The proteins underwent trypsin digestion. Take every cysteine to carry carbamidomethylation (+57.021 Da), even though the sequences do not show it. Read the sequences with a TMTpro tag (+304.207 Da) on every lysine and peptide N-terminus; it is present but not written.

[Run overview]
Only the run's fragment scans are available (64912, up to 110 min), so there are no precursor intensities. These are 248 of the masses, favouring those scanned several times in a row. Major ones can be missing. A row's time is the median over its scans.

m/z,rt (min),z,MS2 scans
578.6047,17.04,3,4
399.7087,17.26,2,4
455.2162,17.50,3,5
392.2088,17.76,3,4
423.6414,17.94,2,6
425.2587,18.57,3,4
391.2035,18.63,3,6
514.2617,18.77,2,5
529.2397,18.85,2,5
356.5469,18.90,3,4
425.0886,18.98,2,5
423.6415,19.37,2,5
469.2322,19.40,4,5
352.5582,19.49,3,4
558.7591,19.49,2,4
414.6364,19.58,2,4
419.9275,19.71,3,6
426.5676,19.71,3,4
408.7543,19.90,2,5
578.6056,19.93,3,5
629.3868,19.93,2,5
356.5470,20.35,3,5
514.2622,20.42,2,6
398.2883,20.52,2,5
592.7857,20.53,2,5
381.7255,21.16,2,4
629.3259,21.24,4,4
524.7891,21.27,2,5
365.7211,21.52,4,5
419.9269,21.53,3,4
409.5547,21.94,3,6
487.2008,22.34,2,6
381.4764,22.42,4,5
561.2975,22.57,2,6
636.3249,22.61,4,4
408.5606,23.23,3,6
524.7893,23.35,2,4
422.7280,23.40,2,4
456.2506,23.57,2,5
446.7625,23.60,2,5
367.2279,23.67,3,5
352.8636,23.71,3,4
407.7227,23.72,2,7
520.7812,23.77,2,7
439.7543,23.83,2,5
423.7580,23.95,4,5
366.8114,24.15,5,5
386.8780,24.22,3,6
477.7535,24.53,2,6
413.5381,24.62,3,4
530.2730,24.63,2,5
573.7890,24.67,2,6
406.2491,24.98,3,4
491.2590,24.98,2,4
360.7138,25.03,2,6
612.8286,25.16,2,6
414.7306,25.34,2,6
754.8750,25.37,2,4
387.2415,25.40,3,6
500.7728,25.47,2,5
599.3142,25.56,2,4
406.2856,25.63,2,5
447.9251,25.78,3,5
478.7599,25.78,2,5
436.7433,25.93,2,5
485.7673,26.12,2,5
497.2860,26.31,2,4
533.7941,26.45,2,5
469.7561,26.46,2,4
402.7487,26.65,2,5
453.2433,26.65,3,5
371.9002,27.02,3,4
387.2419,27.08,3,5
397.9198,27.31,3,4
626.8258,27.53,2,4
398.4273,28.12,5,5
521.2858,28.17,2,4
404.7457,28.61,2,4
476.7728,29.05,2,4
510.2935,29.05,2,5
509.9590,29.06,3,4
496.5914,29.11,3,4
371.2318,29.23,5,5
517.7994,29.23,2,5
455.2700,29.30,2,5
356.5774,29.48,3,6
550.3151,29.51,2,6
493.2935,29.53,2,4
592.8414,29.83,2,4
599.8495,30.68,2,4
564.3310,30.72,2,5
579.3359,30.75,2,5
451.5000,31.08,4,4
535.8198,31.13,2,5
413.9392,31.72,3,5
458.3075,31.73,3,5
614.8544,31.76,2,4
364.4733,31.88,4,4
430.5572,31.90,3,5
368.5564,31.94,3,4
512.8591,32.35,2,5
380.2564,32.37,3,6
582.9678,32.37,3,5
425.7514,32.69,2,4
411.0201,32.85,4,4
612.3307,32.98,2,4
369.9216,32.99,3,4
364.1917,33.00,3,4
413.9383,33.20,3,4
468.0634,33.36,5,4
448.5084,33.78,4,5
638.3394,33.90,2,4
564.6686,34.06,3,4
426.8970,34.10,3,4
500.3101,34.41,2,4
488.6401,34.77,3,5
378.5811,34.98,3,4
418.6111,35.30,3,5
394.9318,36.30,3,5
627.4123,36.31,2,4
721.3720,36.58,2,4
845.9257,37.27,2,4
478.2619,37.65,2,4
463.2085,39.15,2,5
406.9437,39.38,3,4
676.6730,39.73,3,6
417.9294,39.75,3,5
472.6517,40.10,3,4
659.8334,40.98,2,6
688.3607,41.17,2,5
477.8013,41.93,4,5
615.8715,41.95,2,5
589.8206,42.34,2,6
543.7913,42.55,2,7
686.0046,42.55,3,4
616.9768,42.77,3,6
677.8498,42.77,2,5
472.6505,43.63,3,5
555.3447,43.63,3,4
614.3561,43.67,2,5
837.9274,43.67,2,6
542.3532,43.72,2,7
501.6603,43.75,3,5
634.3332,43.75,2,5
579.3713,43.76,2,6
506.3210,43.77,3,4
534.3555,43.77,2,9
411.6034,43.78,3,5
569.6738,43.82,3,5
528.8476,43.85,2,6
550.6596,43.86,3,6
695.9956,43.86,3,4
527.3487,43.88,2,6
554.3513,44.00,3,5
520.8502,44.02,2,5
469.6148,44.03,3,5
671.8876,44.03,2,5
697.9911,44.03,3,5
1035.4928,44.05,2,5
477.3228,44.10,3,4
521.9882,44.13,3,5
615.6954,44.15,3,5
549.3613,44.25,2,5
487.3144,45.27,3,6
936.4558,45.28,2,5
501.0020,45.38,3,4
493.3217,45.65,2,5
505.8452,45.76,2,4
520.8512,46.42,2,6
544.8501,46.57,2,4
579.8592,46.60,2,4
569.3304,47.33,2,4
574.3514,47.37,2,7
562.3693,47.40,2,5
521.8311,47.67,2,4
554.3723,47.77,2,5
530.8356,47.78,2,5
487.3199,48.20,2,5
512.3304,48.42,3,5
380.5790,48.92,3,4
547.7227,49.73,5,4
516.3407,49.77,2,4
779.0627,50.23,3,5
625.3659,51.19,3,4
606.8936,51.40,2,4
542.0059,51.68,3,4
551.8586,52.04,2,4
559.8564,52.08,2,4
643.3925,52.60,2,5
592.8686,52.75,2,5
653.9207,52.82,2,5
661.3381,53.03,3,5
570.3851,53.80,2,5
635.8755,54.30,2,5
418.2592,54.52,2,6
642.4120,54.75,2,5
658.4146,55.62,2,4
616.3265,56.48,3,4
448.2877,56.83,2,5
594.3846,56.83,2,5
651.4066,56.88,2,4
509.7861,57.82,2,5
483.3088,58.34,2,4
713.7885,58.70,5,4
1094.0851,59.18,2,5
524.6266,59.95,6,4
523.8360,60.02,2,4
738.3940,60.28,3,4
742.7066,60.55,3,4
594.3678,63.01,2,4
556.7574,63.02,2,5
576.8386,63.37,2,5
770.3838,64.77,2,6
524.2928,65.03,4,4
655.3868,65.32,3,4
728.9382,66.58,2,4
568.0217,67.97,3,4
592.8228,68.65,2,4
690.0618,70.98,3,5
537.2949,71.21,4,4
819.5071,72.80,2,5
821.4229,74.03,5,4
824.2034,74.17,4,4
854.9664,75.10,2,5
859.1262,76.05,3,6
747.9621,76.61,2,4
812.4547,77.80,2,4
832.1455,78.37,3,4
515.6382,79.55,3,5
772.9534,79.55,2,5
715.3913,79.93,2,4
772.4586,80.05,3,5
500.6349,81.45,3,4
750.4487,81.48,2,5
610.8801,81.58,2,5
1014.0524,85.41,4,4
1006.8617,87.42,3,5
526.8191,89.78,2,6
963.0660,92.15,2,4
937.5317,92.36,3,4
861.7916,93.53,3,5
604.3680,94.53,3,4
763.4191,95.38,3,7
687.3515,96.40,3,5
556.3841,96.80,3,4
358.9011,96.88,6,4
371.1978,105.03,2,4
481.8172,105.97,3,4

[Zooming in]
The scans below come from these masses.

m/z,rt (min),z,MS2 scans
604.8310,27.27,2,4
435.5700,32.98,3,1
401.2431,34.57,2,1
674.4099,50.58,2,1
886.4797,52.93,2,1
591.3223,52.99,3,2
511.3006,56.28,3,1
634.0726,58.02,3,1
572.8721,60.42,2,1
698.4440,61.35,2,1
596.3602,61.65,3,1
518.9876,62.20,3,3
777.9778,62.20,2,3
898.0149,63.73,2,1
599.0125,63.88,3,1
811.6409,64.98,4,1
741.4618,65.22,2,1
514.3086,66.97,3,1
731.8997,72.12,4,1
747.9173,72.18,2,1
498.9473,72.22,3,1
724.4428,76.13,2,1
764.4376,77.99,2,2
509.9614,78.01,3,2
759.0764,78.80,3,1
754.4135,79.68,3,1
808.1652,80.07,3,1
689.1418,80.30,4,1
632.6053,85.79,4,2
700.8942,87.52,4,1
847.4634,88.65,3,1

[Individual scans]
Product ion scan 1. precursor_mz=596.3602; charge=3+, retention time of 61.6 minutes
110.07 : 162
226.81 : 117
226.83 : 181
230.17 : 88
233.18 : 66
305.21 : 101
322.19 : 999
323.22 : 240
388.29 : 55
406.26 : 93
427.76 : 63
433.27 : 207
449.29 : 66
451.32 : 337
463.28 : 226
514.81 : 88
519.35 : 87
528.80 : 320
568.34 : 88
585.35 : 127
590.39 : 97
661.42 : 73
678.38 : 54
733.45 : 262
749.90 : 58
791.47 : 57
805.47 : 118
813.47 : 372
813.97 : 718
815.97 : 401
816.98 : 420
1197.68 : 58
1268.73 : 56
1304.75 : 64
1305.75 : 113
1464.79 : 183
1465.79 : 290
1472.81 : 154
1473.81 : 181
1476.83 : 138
Peak labels:
322.19	y2 +FR
1197.68	y8
1268.73	y9 +A
406.26	b1 +T
519.35	b2 +L
661.42	b4 +AA
805.47	b6 +SG
733.45	b9²⁺ +IKD
305.21	intact tag
Candidate sequences:
1) TLAASGIKDFR | 99%

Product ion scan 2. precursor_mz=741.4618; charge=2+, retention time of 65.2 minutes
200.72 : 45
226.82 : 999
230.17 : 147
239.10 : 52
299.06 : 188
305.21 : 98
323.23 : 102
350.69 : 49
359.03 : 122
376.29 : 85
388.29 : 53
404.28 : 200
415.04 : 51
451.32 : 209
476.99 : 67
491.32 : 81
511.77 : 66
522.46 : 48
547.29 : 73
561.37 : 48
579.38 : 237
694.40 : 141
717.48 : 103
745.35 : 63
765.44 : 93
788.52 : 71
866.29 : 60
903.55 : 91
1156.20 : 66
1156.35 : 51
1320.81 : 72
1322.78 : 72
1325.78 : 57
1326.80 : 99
Peak labels:
451.32	y1 +K
579.38	y2 +Q
694.40	y3 +N[Deamidated]
765.44	y4 +A
404.28	b1 +V
491.32	b2 +S
717.48	b4 +LL
788.52	b5 +A
903.55	b6 +N[Deamidated]
561.37	y2-H2O
376.29	a1
305.21	intact tag
Candidate sequences:
1) VSLLAN[Deamidated]QK | 99%

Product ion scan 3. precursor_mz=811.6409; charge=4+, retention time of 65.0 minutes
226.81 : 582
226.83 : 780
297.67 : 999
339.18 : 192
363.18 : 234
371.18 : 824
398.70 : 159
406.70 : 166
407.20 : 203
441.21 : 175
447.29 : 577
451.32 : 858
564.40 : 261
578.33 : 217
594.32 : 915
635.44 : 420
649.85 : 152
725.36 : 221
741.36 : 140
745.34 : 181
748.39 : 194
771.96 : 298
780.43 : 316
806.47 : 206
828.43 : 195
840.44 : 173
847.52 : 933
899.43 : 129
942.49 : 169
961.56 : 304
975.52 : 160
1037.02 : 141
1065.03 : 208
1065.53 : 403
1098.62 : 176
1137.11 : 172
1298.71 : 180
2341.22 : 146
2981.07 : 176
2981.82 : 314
Peak labels:
451.32	y1 +K
564.40	y2 +I
635.44	y3 +A
847.52	y5 +PD
961.56	y6 +N
1098.62	y7 +H
1298.71	y9 +AE
649.85	y9²⁺
828.43	y12²⁺ +EEV
942.49	y14²⁺ +DI
1065.03	y17²⁺ +GGM
447.29	b2 +AA
594.32	b3 +M[Oxidation]
741.36	b4 +M[Oxidation]
899.43	b6 +AS
748.39	b5-CH4SO
1065.53	y17²⁺+i
Candidate sequences:
1) AAM[Oxidation]M[Oxidation]ASSEGGMDIEEVAEHNPDAIK | 98%

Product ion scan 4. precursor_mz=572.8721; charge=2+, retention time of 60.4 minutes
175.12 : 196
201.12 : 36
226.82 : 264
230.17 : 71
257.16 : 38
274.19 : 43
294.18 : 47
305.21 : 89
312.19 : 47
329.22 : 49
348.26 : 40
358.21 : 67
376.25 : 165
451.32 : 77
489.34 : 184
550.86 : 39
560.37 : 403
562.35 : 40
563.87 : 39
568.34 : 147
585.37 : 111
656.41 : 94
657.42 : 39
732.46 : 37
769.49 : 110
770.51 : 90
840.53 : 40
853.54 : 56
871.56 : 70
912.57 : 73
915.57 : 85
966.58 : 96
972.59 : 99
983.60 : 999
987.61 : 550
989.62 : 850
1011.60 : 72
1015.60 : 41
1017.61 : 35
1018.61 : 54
Peak labels:
175.12	y1 +R
274.19	y2 +V
585.37	y5 +PLT
656.41	y6 +A
769.49	y7 +I
376.25	b1 +A
489.34	b2 +I
560.37	b3 +A
657.42	b4 +P
770.51	b5 +L
871.56	b6 +T
257.16	y2-NH3
358.21	y3-NH3
568.34	y5-NH3
853.54	b6-H2O
348.26	a1
563.87	precursor-H2O²⁺
294.18	int. PLT-H2O
312.19	int. PLT
305.21	intact tag
Candidate sequences:
1) AIAPLTVR | 99%

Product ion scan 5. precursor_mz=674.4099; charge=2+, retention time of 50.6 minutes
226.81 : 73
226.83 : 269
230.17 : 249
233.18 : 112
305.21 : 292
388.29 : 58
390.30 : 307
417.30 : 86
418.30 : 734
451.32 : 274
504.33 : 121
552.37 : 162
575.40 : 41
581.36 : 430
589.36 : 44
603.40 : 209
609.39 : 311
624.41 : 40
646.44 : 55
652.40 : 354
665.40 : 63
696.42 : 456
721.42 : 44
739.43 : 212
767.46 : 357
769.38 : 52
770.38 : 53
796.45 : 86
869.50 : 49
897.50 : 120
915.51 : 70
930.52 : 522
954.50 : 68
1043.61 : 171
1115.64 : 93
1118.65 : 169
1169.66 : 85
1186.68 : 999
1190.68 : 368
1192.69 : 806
Peak labels:
451.32	y1 +K
552.37	y2 +T
609.39	y3 +G
696.42	y4 +S
767.46	y5 +A
930.52	y6 +Y
418.30	b1 +L
581.36	b2 +Y
652.40	b3 +A
739.43	b4 +S
796.45	b5 +G
897.50	b6 +T
721.42	b4-H2O
390.30	a1
624.41	a3
869.50	a6
665.40	precursor-H2O²⁺
305.21	intact tag
Candidate sequences:
1) LYASGTK | 99%

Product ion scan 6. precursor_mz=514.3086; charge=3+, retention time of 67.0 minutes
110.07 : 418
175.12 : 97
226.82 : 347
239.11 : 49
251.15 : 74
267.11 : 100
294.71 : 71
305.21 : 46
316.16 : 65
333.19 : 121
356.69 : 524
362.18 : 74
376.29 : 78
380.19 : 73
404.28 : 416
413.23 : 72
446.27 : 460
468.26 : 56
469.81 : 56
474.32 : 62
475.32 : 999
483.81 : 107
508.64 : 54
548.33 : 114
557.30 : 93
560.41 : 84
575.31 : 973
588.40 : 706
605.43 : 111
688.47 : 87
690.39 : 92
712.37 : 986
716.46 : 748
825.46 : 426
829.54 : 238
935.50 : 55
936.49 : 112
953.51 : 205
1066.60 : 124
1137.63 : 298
Peak labels:
175.12	y1 +R
333.19	y3 +TG
446.27	y4 +L
575.31	y5 +E
712.37	y6 +H
356.69	y6²⁺
825.46	y7 +L
413.23	y7²⁺
953.51	y8 +Q
1066.60	y9 +L
1137.63	y10 +A
404.28	b1 +V
475.32	b2 +A
588.40	b3 +L
716.46	b4 +Q
829.54	b5 +L
483.81	b6²⁺ +H
548.33	b7²⁺ +E
316.16	y3-NH3
557.30	y5-H2O
935.50	y8-H2O
936.49	y8-NH3
468.26	y8-H2O²⁺
376.29	a1
560.41	a3
688.47	a4
508.64	precursor-NH3³⁺
239.11	int. HE-CO
251.15	int. LH
267.11	int. HE
362.18	int. LHE-H2O
380.19	int. LHE
110.07	imm. H
305.21	intact tag
Candidate sequences:
1) VALQLHELTGR | 50%
2) VALQLHEITGR | 50%

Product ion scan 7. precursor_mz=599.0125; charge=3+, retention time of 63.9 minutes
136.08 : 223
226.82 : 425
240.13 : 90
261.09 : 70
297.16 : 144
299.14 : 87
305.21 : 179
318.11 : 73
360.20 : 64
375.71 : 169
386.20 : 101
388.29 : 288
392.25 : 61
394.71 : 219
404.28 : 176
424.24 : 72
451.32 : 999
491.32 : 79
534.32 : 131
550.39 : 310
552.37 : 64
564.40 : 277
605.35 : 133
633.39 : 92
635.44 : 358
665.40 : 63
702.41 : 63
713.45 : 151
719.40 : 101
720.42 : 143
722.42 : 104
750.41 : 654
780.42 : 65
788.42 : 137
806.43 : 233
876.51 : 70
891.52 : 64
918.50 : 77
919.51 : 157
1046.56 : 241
Peak labels:
451.32	y1 +K
550.39	y2 +V
713.45	y3 +Y
876.51	y4 +Y
404.28	b1 +V
491.32	b2 +S
605.35	b3 +N
719.40	b4 +N
806.43	b5 +S
919.51	b6 +L
788.42	b5-H2O
891.52	a6
136.08	imm. Y
305.21	intact tag
Candidate sequences:
1) VSNNSLYYVK | 99%

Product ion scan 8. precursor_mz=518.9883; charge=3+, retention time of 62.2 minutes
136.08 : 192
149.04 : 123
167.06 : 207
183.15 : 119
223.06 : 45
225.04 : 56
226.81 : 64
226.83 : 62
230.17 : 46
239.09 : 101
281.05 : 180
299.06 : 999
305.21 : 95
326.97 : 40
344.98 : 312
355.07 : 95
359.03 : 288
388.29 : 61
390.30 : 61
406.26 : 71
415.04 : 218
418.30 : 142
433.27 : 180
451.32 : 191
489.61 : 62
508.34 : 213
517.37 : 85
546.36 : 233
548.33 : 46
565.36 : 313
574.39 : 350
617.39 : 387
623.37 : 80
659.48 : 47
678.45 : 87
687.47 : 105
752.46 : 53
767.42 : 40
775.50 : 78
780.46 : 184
Peak labels:
451.32	y1 +K
565.36	y2 +N
678.45	y3 +I
775.50	y4 +P
433.27	b1 +Q
546.36	b2 +L
617.39	b3 +A
780.46	b4 +Y
752.46	a4
136.08	imm. Y
305.21	intact tag
Candidate sequences:
1) QLAYPINK | 99%

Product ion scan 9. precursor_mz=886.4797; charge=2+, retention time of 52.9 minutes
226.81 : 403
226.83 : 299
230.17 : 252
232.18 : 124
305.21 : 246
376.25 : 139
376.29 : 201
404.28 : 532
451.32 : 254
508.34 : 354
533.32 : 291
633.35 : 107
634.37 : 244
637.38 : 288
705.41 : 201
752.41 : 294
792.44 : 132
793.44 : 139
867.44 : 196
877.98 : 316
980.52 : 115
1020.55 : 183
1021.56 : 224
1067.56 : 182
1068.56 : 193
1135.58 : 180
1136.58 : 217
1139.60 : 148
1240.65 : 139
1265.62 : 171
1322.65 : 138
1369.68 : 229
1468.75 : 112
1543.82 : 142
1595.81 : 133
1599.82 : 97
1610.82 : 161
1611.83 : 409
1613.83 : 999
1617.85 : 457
Peak labels:
451.32	y1 +K
508.34	y2 +G
637.38	y3 +E
752.41	y4 +D
867.44	y5 +D
980.52	y6 +L
1067.56	y7 +S
404.28	b1 +V
533.32	b2 +E
634.37	b3 +T
705.41	b4 +A
792.44	b5 +S
1020.55	b7 +LD
1135.58	b8 +D
376.29	a1
305.21	intact tag
1021.56	b7+i
1068.56	y7+i
1136.58	b8+i
Candidate sequences:
1) VETASLDDEGK | 99%

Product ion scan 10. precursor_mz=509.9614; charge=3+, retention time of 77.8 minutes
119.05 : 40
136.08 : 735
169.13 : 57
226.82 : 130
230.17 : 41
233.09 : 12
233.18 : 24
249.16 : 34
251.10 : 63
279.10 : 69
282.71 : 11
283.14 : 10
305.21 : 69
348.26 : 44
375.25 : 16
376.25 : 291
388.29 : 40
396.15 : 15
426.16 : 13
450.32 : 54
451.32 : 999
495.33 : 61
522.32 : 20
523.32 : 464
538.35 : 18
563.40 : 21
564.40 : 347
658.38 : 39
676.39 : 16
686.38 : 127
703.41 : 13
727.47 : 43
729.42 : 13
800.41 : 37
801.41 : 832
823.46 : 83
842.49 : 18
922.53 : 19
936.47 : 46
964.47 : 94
Peak labels:
451.32	y1 +K
564.40	y2 +L
282.71	y2²⁺
727.47	y3 +Y
842.49	y4 +D
376.25	b1 +A
523.32	b2 +F
686.38	b3 +Y
801.41	b4 +D
964.47	b5 +Y
348.26	a1
495.33	a2
658.38	a3
936.47	a5
251.10	int. YD-CO
279.10	int. YD
426.16	int. FYD
136.08	imm. Y
305.21	intact tag
Candidate sequences:
1) AFYDYLK | 99%

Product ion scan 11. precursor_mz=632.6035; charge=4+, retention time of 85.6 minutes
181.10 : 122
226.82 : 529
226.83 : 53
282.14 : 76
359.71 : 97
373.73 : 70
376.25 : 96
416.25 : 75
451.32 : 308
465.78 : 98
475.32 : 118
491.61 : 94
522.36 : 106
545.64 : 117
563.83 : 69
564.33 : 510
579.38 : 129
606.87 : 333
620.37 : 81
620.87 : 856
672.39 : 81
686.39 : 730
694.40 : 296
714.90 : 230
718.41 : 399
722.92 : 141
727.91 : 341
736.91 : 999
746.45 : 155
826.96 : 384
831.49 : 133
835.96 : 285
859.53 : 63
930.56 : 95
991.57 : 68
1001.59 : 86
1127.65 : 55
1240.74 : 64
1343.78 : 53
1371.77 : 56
Peak labels:
451.32	y1 +K
522.36	y2 +A
579.38	y3 +G
694.40	y4 +N[Deamidated]
991.57	y7 +PSI
376.25	b1 +A
475.32	b2 +V
718.41	b4 +QD
831.49	b5 +L
930.56	b6 +V
1001.59	b7 +A
Candidate sequences:
1) AVQDLVASLM[Oxidation]TSPSIN[Deamidated]GAK | 98%

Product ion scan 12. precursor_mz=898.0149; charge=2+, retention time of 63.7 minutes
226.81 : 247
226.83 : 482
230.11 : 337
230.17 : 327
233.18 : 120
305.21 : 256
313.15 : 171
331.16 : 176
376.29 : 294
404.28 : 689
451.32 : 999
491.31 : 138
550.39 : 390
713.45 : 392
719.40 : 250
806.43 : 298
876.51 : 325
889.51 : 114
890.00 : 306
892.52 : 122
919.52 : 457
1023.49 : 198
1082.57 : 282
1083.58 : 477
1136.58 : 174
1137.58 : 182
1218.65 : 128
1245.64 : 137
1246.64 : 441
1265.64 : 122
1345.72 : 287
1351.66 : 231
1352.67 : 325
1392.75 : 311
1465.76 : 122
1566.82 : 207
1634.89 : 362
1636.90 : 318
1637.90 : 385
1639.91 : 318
The same neutral mass as scan 7, at another charge and at about the same time. The peaks in common include that scan's b2, b4, b5, b6, y1, y2, y3 and y4.
Peak labels:
451.32	y1 +K
550.39	y2 +V
713.45	y3 +Y
876.51	y4 +Y
404.28	b1 +V
491.31	b2 +S
719.40	b4 +NN
806.43	b5 +S
919.52	b6 +L
1082.57	b7 +Y
1245.64	b8 +Y
376.29	a1
889.51	precursor-NH3²⁺
305.21	intact tag
Candidate sequences:
1) VSNNSLYYVK | 99%

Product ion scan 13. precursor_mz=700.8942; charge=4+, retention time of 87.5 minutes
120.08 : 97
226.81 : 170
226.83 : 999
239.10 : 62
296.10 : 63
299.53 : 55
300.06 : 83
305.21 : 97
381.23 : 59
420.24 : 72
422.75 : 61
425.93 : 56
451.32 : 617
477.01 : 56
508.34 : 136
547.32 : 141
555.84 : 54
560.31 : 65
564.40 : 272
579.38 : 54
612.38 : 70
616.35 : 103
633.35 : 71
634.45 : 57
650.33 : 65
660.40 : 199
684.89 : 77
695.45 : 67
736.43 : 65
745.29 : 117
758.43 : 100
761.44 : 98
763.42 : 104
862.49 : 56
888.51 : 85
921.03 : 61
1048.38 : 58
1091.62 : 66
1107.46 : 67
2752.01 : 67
Peak labels:
451.32	y1 +K
564.40	y2 +L
695.45	y3 +M
547.32	b2 +NQ
660.40	b3 +L
761.44	b4 +T
120.08	imm. F
305.21	intact tag
Candidate sequences:
1) NQLTTQQLINGVAGTDFMLK | 90%

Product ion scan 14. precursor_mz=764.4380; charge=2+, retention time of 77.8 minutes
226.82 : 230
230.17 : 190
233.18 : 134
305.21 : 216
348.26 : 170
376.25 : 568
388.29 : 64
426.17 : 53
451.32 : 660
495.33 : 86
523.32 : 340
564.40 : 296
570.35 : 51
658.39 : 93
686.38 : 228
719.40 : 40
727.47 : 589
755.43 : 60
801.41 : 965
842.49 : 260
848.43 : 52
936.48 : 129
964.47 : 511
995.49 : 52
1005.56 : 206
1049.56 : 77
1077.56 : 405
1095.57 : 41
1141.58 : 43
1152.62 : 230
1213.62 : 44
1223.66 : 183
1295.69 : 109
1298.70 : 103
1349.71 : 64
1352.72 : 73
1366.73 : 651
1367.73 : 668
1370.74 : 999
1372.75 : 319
The same neutral mass as scan 10, at another charge and at about the same time. The peaks in common include that scan's b2, b3, b4, b5, y1, y2, y3 and y4.
Peak labels:
451.32	y1 +K
564.40	y2 +L
727.47	y3 +Y
842.49	y4 +D
1005.56	y5 +Y
1152.62	y6 +F
376.25	b1 +A
523.32	b2 +F
686.38	b3 +Y
801.41	b4 +D
964.47	b5 +Y
1077.56	b6 +L
348.26	a1
495.33	a2
658.39	a3
936.48	a5
1049.56	a6
755.43	precursor-H2O²⁺
426.17	int. FYD
305.21	intact tag
Candidate sequences:
1) AFYDYLK | 99%

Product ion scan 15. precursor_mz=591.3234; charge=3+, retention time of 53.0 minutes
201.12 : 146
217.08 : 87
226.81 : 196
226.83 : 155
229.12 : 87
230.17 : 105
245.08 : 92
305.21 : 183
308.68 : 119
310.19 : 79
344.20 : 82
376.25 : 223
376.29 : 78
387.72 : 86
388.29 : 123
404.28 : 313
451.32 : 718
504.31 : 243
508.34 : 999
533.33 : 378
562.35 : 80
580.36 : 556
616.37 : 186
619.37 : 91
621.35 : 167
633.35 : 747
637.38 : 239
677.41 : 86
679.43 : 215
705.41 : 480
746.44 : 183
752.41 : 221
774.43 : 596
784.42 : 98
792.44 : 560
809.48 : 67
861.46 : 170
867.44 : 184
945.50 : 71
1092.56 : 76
Same neutral mass as scan 9, at another charge and at about the same time. Recurring here: scan 9's b2, b4, b5, y1, y2, y3, y4 and y5.
Peak labels:
451.32	y1 +K
508.34	y2 +G
637.38	y3 +E
752.41	y4 +D
867.44	y5 +D
404.28	b1 +V
533.33	b2 +E
705.41	b4 +TA
792.44	b5 +S
619.37	y3-H2O
310.19	y3-H2O²⁺
616.37	b3-H2O
774.43	b5-H2O
376.29	a1
677.41	a4
201.12	int. SL
217.08	int. DE-CO
229.12	int. LD
245.08	int. DE
305.21	intact tag
Candidate sequences:
1) VETASLDDEGK | 99%
Apparently also in the isolation window: AQEIDTEVEK (3+, m/z 590.66): b2 504.31, y2 580.36, b3 633.35, y3 679.43, b4 746.44, b5 861.46

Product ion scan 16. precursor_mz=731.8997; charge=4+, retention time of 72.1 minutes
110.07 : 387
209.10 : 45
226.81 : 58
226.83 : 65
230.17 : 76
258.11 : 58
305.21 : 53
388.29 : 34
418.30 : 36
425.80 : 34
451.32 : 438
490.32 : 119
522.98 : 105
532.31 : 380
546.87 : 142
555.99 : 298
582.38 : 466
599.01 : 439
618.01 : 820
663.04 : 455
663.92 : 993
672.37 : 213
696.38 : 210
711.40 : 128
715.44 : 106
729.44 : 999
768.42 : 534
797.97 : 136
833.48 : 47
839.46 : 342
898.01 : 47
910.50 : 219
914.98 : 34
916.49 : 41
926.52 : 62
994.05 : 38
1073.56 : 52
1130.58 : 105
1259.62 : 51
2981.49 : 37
Peak labels:
451.32	y1 +K
711.40	y3 +EM
768.42	y4 +G
839.46	y5 +A
910.50	y6 +A
1073.56	y7 +Y
1130.58	y8 +G
1259.62	y9 +E
418.30	b1 +L
425.80	b2²⁺ +K
490.32	b3²⁺ +E
546.87	b4²⁺ +L
582.38	b5²⁺ +A
663.92	b6²⁺ +Y
729.44	b7²⁺ +M
797.97	b8²⁺ +H
532.31	b8³⁺
833.48	b9²⁺ +A
555.99	b9³⁺
898.01	b10²⁺ +E
599.01	b10³⁺
926.52	b11²⁺ +G
618.01	b11³⁺
672.37	b12³⁺ +Y
209.10	int. HA
258.11	int. AEG
110.07	imm. H
305.21	intact tag
Candidate sequences:
1) LKELAYMHAEGYAAGEMK | 99%

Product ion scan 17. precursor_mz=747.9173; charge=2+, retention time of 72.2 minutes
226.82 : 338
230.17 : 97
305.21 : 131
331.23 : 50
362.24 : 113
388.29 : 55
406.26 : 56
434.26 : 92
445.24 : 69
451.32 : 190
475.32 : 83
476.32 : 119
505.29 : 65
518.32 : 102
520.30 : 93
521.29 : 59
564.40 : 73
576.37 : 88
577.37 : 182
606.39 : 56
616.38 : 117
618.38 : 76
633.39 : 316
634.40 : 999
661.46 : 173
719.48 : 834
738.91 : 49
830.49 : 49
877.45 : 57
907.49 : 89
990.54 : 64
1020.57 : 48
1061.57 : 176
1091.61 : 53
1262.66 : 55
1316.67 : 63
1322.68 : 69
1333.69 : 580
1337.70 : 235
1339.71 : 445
Peak labels:
877.45	y8
990.54	y9 +L
1061.57	y10 +A
434.26	b1 +E
505.29	b2 +A
618.38	b3 +L
907.49	b6 +MSA
1020.57	b7 +L
1091.61	b8 +A
406.26	a1
738.91	precursor-H2O²⁺
305.21	intact tag
Candidate sequences:
1) EALMSALAQTR | 90%

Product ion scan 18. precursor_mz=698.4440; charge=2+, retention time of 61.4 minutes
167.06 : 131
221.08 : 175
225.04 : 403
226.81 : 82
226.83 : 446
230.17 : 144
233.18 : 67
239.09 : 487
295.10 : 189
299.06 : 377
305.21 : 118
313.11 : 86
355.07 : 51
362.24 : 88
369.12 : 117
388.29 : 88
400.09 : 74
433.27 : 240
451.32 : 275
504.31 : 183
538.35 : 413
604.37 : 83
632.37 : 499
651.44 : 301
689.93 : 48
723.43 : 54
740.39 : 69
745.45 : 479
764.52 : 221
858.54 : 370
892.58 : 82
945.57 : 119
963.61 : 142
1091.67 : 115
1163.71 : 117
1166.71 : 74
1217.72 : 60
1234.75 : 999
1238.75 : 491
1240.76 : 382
Peak labels:
451.32	y1 +K
538.35	y2 +S
651.44	y3 +L
764.52	y4 +L
892.58	y5 +Q
963.61	y6 +A
362.24	b1 +G
433.27	b2 +A
504.31	b3 +A
632.37	b4 +Q
745.45	b5 +L
858.54	b6 +L
945.57	b7 +S
604.37	a4
689.93	precursor-NH3²⁺
305.21	intact tag
Candidate sequences:
1) GAAQLLSK | 99%

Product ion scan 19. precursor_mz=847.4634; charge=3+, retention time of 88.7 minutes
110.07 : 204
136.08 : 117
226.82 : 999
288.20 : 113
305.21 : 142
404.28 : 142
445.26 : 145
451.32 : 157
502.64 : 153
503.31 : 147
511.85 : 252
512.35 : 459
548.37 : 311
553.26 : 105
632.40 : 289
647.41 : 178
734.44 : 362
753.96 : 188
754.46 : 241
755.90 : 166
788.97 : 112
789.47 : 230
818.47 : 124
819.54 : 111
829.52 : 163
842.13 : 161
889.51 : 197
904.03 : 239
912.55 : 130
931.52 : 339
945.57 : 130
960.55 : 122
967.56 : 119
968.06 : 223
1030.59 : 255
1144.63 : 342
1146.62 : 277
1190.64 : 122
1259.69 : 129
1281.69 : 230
Peak labels:
288.20	y2 +LR
931.52	y8
1030.59	y9 +V
1144.63	y10 +N
1281.69	y11 +H
404.28	b1 +V
632.40	b3 +LD
818.47	b4 +W
889.51	b5 +A
960.55	b6 +A
1146.62	b8 +EG
1259.69	b9 +L
755.90	b11²⁺ +HN
110.07	imm. H
305.21	intact tag
Candidate sequences:
1) VLDWAAEGLHNVSISQVELR | 99%

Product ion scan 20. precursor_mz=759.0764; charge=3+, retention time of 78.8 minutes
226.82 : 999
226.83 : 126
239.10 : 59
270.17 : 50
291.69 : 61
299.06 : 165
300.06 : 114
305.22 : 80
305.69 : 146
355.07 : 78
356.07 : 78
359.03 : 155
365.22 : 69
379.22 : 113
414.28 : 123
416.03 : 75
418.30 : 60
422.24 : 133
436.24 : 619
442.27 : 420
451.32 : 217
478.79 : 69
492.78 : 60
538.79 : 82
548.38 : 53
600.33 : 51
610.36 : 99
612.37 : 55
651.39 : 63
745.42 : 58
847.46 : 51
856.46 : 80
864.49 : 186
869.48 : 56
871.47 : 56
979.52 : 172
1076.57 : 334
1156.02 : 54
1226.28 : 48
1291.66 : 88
Peak labels:
651.39	y5
864.49	y7 +NV
979.52	y8 +N[Deamidated]
1076.57	y9 +P
538.79	y9²⁺
1291.66	y11 +TN
442.27	b1 +H
270.17	b2²⁺ +P
610.36	b3 +A
305.69	b3²⁺
379.22	b4²⁺ +F
871.47	b5 +N
436.24	b5²⁺
492.78	b6²⁺ +I
600.33	b8²⁺ +TN
847.46	y7-NH3
414.28	a1
305.22	intact tag
Candidate sequences:
1) HPAFNITNPN[Deamidated]NVYSLLR | 99%

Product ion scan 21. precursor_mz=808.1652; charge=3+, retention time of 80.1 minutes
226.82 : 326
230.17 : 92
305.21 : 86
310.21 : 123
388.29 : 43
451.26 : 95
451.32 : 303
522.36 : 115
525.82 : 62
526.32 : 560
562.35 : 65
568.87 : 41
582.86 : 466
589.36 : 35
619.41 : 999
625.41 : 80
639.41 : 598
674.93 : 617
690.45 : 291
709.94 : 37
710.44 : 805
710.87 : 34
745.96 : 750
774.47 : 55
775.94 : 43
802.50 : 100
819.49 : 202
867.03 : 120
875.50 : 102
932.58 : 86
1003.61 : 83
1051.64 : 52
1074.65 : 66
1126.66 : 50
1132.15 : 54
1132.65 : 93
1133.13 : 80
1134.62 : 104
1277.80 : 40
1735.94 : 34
Peak labels:
451.32	y1 +K
522.36	y2 +A
619.41	y3 +P
310.21	y3²⁺
690.45	y4 +A
819.49	y5 +E
1003.61	y7 +AL
1074.65	y8 +A
1051.64	b4
526.32	b4²⁺
582.86	b5²⁺ +L
1277.80	b6 +L
639.41	b6²⁺
674.93	b7²⁺ +A
710.44	b8²⁺ +A
745.96	b9²⁺ +A
802.50	b10²⁺ +L
867.03	b11²⁺ +E
305.21	intact tag
Candidate sequences:
1) KQADLLAAALEAPAK | 99%

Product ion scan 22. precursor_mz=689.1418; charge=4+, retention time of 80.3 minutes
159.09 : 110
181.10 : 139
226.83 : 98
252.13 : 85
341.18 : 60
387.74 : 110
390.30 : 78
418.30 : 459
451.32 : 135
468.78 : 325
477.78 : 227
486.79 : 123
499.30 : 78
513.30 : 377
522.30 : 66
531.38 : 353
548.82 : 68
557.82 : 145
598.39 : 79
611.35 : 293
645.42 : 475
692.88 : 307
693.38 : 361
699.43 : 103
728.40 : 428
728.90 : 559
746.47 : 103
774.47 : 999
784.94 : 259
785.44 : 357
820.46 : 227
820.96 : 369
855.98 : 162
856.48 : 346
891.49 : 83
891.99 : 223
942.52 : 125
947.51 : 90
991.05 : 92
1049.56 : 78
Peak labels:
468.78	y6²⁺
611.35	y9²⁺ +GLD
692.88	y10²⁺ +Y
728.40	y11²⁺ +A
784.94	y12²⁺ +L
820.46	y13²⁺ +A
855.98	y14²⁺ +A
891.49	y15²⁺ +A
418.30	b1 +I
531.38	b2 +I
645.42	b3 +N
774.47	b4 +E
390.30	a1
746.47	a4
341.18	int. PTAA
693.38	y10²⁺+i
728.90	y11²⁺+i
785.44	y12²⁺+i
820.96	y13²⁺+i
Candidate sequences:
1) IINEPTAAALAYGLDKGTGNR | 99%

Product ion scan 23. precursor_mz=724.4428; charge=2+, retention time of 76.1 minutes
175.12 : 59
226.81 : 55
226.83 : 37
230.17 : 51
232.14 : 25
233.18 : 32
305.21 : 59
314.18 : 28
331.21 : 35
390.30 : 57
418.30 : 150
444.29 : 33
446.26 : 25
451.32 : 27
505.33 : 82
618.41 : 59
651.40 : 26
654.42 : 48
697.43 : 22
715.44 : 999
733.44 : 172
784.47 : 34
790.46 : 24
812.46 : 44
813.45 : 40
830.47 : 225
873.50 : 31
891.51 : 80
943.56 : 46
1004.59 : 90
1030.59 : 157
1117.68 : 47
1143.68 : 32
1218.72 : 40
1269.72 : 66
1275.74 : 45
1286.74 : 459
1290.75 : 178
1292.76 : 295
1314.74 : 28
Peak labels:
175.12	y1 +R
232.14	y2 +G
331.21	y3 +V
444.29	y4 +I
715.44	y7 +GTI
830.47	y8 +N[Deamidated]
943.56	y9 +L
1030.59	y10 +S
418.30	b1 +L
505.33	b2 +S
618.41	b3 +L
733.44	b4 +N[Deamidated]
790.46	b5 +G
891.51	b6 +T
1004.59	b7 +I
1117.68	b8 +I
314.18	y3-NH3
697.43	y7-H2O
812.46	y8-H2O
813.45	y8-NH3
873.50	b6-H2O
390.30	a1
305.21	intact tag
Candidate sequences:
1) LSLN[Deamidated]GTIIVGR | 99%

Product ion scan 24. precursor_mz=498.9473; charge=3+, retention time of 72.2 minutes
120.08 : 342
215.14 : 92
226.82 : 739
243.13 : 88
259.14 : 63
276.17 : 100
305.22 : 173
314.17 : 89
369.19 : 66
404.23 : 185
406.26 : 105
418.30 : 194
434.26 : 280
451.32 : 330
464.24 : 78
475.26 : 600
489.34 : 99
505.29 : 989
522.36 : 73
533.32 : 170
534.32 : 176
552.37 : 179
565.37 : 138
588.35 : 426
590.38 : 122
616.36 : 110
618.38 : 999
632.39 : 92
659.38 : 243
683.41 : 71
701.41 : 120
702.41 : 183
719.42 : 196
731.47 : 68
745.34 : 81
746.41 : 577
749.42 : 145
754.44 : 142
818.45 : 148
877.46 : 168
The same neutral mass as scan 17, in a different charge state and at about the same time. Shared peaks include that scan's b1, b2, b3 and y8.
Peak labels:
276.17	y2 +TR
404.23	y3 +Q
475.26	y4 +A
588.35	y5 +L
659.38	y6 +A
746.41	y7 +S
877.46	y8 +M
434.26	b1 +E
505.29	b2 +A
618.38	b3 +L
749.42	b4 +M
259.14	y2-NH3
818.45	b5-H2O
406.26	a1
590.38	a3
305.22	intact tag
Candidate sequences:
1) EALMSALAQTR | 99%

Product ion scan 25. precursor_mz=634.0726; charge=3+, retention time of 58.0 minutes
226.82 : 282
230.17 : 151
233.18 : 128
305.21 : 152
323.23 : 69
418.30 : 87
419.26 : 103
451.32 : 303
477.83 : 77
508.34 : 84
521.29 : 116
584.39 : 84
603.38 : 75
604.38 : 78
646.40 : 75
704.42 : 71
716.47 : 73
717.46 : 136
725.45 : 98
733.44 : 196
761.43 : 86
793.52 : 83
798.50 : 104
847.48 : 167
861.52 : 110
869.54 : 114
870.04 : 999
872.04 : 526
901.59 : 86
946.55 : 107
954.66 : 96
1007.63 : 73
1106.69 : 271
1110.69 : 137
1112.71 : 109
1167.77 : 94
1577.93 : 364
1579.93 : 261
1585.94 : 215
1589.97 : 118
Peak labels:
451.32	y1 +K
954.66	y3 +AK
477.83	y3²⁺
1167.77	y5 +NV
584.39	y5²⁺
521.29	b2 +SE
733.44	b4 +LV
847.48	b5 +N
946.55	b6 +V
725.45	b8²⁺ +AK
305.21	intact tag
Candidate sequences:
1) SELVNVAKK | 99%

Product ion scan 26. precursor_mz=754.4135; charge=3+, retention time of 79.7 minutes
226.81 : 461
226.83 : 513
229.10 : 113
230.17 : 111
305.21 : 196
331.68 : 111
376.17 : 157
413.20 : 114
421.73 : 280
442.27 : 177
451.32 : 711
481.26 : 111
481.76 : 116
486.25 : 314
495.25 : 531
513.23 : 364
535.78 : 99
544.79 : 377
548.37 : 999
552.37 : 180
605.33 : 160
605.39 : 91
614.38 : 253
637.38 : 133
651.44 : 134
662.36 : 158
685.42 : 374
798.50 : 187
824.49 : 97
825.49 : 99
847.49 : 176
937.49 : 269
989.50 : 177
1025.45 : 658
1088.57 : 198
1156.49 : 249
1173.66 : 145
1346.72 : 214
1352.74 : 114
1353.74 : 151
Peak labels:
451.32	y1 +K
614.38	y2 +Y
685.42	y3 +A
798.50	y4 +I
1173.66	y7 +PMF
442.27	b1 +H
605.33	b2 +Y
662.36	b3 +G
331.68	b3²⁺
989.50	b6 +PTE
495.25	b6²⁺
1088.57	b7 +V
544.79	b7²⁺
421.73	b5-H2O²⁺
486.25	b6-H2O²⁺
535.78	b7-H2O²⁺
229.10	int. PM
376.17	int. PMF
305.21	intact tag
Candidate sequences:
1) HYGPTEVPMFIAYK | 99%

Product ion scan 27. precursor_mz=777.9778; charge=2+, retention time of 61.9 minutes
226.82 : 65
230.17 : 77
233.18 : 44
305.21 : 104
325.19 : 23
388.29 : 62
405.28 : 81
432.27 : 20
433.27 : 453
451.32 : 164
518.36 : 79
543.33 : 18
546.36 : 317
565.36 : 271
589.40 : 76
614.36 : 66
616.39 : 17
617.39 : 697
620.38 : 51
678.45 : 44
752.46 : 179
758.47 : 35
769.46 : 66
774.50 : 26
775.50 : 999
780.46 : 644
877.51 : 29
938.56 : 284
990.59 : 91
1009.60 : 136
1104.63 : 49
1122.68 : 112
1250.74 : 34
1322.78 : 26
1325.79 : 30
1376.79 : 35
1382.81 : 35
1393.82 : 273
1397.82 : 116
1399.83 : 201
Same neutral mass as scan 8, in a different charge state and at about the same time. Recurring here: that scan's b1, b2, b3, b4, y1, y2, y3 and y4.
Peak labels:
451.32	y1 +K
565.36	y2 +N
678.45	y3 +I
775.50	y4 +P
938.56	y5 +Y
1009.60	y6 +A
1122.68	y7 +L
433.27	b1 +Q
546.36	b2 +L
617.39	b3 +A
780.46	b4 +Y
877.51	b5 +P
990.59	b6 +I
1104.63	b7 +N
758.47	y4-NH3
405.28	a1
518.36	a2
589.40	a3
752.46	a4
769.46	precursor-NH3²⁺
325.19	int. PIN
305.21	intact tag
Candidate sequences:
1) QLAYPINK | 99%

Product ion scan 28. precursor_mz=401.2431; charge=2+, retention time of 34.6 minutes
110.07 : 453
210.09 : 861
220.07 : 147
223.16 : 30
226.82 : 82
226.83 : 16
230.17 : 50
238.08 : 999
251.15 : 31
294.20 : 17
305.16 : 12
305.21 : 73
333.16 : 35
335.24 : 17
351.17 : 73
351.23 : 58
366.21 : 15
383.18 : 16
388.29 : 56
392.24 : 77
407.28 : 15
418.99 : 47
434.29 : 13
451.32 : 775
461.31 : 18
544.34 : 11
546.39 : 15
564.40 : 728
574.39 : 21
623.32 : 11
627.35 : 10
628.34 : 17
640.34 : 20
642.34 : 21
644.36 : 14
Peak labels: -
Candidate sequences: unassigned

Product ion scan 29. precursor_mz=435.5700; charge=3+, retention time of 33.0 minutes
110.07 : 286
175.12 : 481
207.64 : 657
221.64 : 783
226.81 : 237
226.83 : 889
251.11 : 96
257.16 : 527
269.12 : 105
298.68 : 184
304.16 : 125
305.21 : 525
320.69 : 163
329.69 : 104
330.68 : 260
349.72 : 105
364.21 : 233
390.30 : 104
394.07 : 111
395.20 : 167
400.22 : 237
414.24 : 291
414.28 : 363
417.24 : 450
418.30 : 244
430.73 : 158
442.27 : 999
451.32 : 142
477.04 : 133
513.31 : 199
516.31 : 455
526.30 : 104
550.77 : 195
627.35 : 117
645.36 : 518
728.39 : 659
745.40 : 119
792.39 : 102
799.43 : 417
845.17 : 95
Peak labels:
175.12	y1 +R
304.16	y2 +E
417.24	y3 +L
516.31	y4 +V
645.36	y5 +E
792.39	y6 +M[Oxidation]
442.27	b1 +H
221.64	b1²⁺
513.31	b2 +A
257.16	b2²⁺
330.68	b3²⁺ +M[Oxidation]
395.20	b4²⁺ +E
400.22	y3-NH3
627.35	y5-H2O
728.39	y6-CH4SO
799.43	y7-CH4SO
414.28	a1
414.24	precursor-CH4SO³⁺
110.07	imm. H
305.21	intact tag
Candidate sequences:
1) HAM[Oxidation]EVLER | 99%

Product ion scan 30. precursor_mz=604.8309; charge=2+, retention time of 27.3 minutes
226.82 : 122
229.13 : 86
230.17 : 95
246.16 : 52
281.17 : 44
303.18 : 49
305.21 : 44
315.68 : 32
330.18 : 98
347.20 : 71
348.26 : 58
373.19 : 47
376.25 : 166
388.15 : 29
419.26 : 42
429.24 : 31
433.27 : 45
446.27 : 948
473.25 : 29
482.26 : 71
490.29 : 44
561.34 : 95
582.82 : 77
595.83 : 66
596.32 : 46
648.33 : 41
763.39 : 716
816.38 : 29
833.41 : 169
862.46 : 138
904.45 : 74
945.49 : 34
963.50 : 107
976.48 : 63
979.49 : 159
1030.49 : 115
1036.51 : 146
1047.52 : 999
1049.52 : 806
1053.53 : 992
Peak labels:
246.16	y2 +AR
347.20	y3 +T
446.27	y4 +V
648.33	y6 +SD
833.41	y8 +GQ
376.25	b1 +A
433.27	b2 +G
763.39	b5 +QSD
862.46	b6 +V
963.50	b7 +T
229.13	y2-NH3
330.18	y3-NH3
429.24	y4-NH3
816.38	y8-NH3
945.49	b7-H2O
348.26	a1
595.83	precursor-H2O²⁺
596.32	precursor-NH3²⁺
388.15	int. GQSD
305.21	intact tag
Candidate sequences:
1) AGQSDVTAR | 99%

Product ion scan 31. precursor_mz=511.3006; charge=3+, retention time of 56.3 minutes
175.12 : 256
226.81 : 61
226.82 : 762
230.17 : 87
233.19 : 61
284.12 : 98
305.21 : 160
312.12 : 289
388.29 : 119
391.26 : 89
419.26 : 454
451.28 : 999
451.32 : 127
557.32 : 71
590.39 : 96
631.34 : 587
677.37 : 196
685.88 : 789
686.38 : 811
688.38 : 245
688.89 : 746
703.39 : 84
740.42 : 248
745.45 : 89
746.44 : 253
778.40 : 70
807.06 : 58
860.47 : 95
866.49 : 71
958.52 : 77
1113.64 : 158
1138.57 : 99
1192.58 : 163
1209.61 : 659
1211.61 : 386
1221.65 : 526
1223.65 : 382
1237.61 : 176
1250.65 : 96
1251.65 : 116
Peak labels:
175.12	y1 +R
451.28	y4²⁺ +FFK
1113.64	y6 +PD
557.32	y6²⁺
419.26	b1 +N
631.34	b3 +PD
590.39	y2-NH3
391.26	a1
305.21	intact tag
Candidate sequences:
1) NPDFFKR | 90%

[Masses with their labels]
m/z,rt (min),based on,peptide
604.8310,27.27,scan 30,AGQSDVTAR
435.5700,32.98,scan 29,HAM[Oxidation]EVLER
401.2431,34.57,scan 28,unlabelled
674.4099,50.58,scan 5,LYASGTK
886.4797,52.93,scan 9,VETASLDDEGK
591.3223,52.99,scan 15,VETASLDDEGK
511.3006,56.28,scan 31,NPDFFKR
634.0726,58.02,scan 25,SELVNVAKK
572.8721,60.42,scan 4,AIAPLTVR
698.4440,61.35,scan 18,GAAQLLSK
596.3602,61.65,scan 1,TLAASGIKDFR
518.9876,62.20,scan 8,QLAYPINK
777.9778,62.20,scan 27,QLAYPINK
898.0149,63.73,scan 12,VSNNSLYYVK
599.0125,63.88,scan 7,VSNNSLYYVK
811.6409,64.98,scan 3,AAM[Oxidation]M[Oxidation]ASSEGGMDIEEVAEHNPDAIK
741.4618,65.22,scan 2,VSLLAN[Deamidated]QK
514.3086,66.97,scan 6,VALQLHELTGR (I or L uncertain)
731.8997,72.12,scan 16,LKELAYMHAEGYAAGEMK
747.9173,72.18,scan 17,EALMSALAQTR
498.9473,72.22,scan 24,EALMSALAQTR
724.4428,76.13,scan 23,LSLN[Deamidated]GTIIVGR
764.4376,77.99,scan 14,AFYDYLK
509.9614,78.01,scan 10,AFYDYLK
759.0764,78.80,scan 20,HPAFNITNPN[Deamidated]NVYSLLR
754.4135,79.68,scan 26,HYGPTEVPMFIAYK
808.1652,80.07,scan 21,KQADLLAAALEAPAK
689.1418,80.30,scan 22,IINEPTAAALAYGLDKGTGNR
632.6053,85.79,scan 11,AVQDLVASLM[Oxidation]TSPSIN[Deamidated]GAK
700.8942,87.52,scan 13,NQLTTQQLINGVAGTDFMLK
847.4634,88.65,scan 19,VLDWAAEGLHNVSISQVELR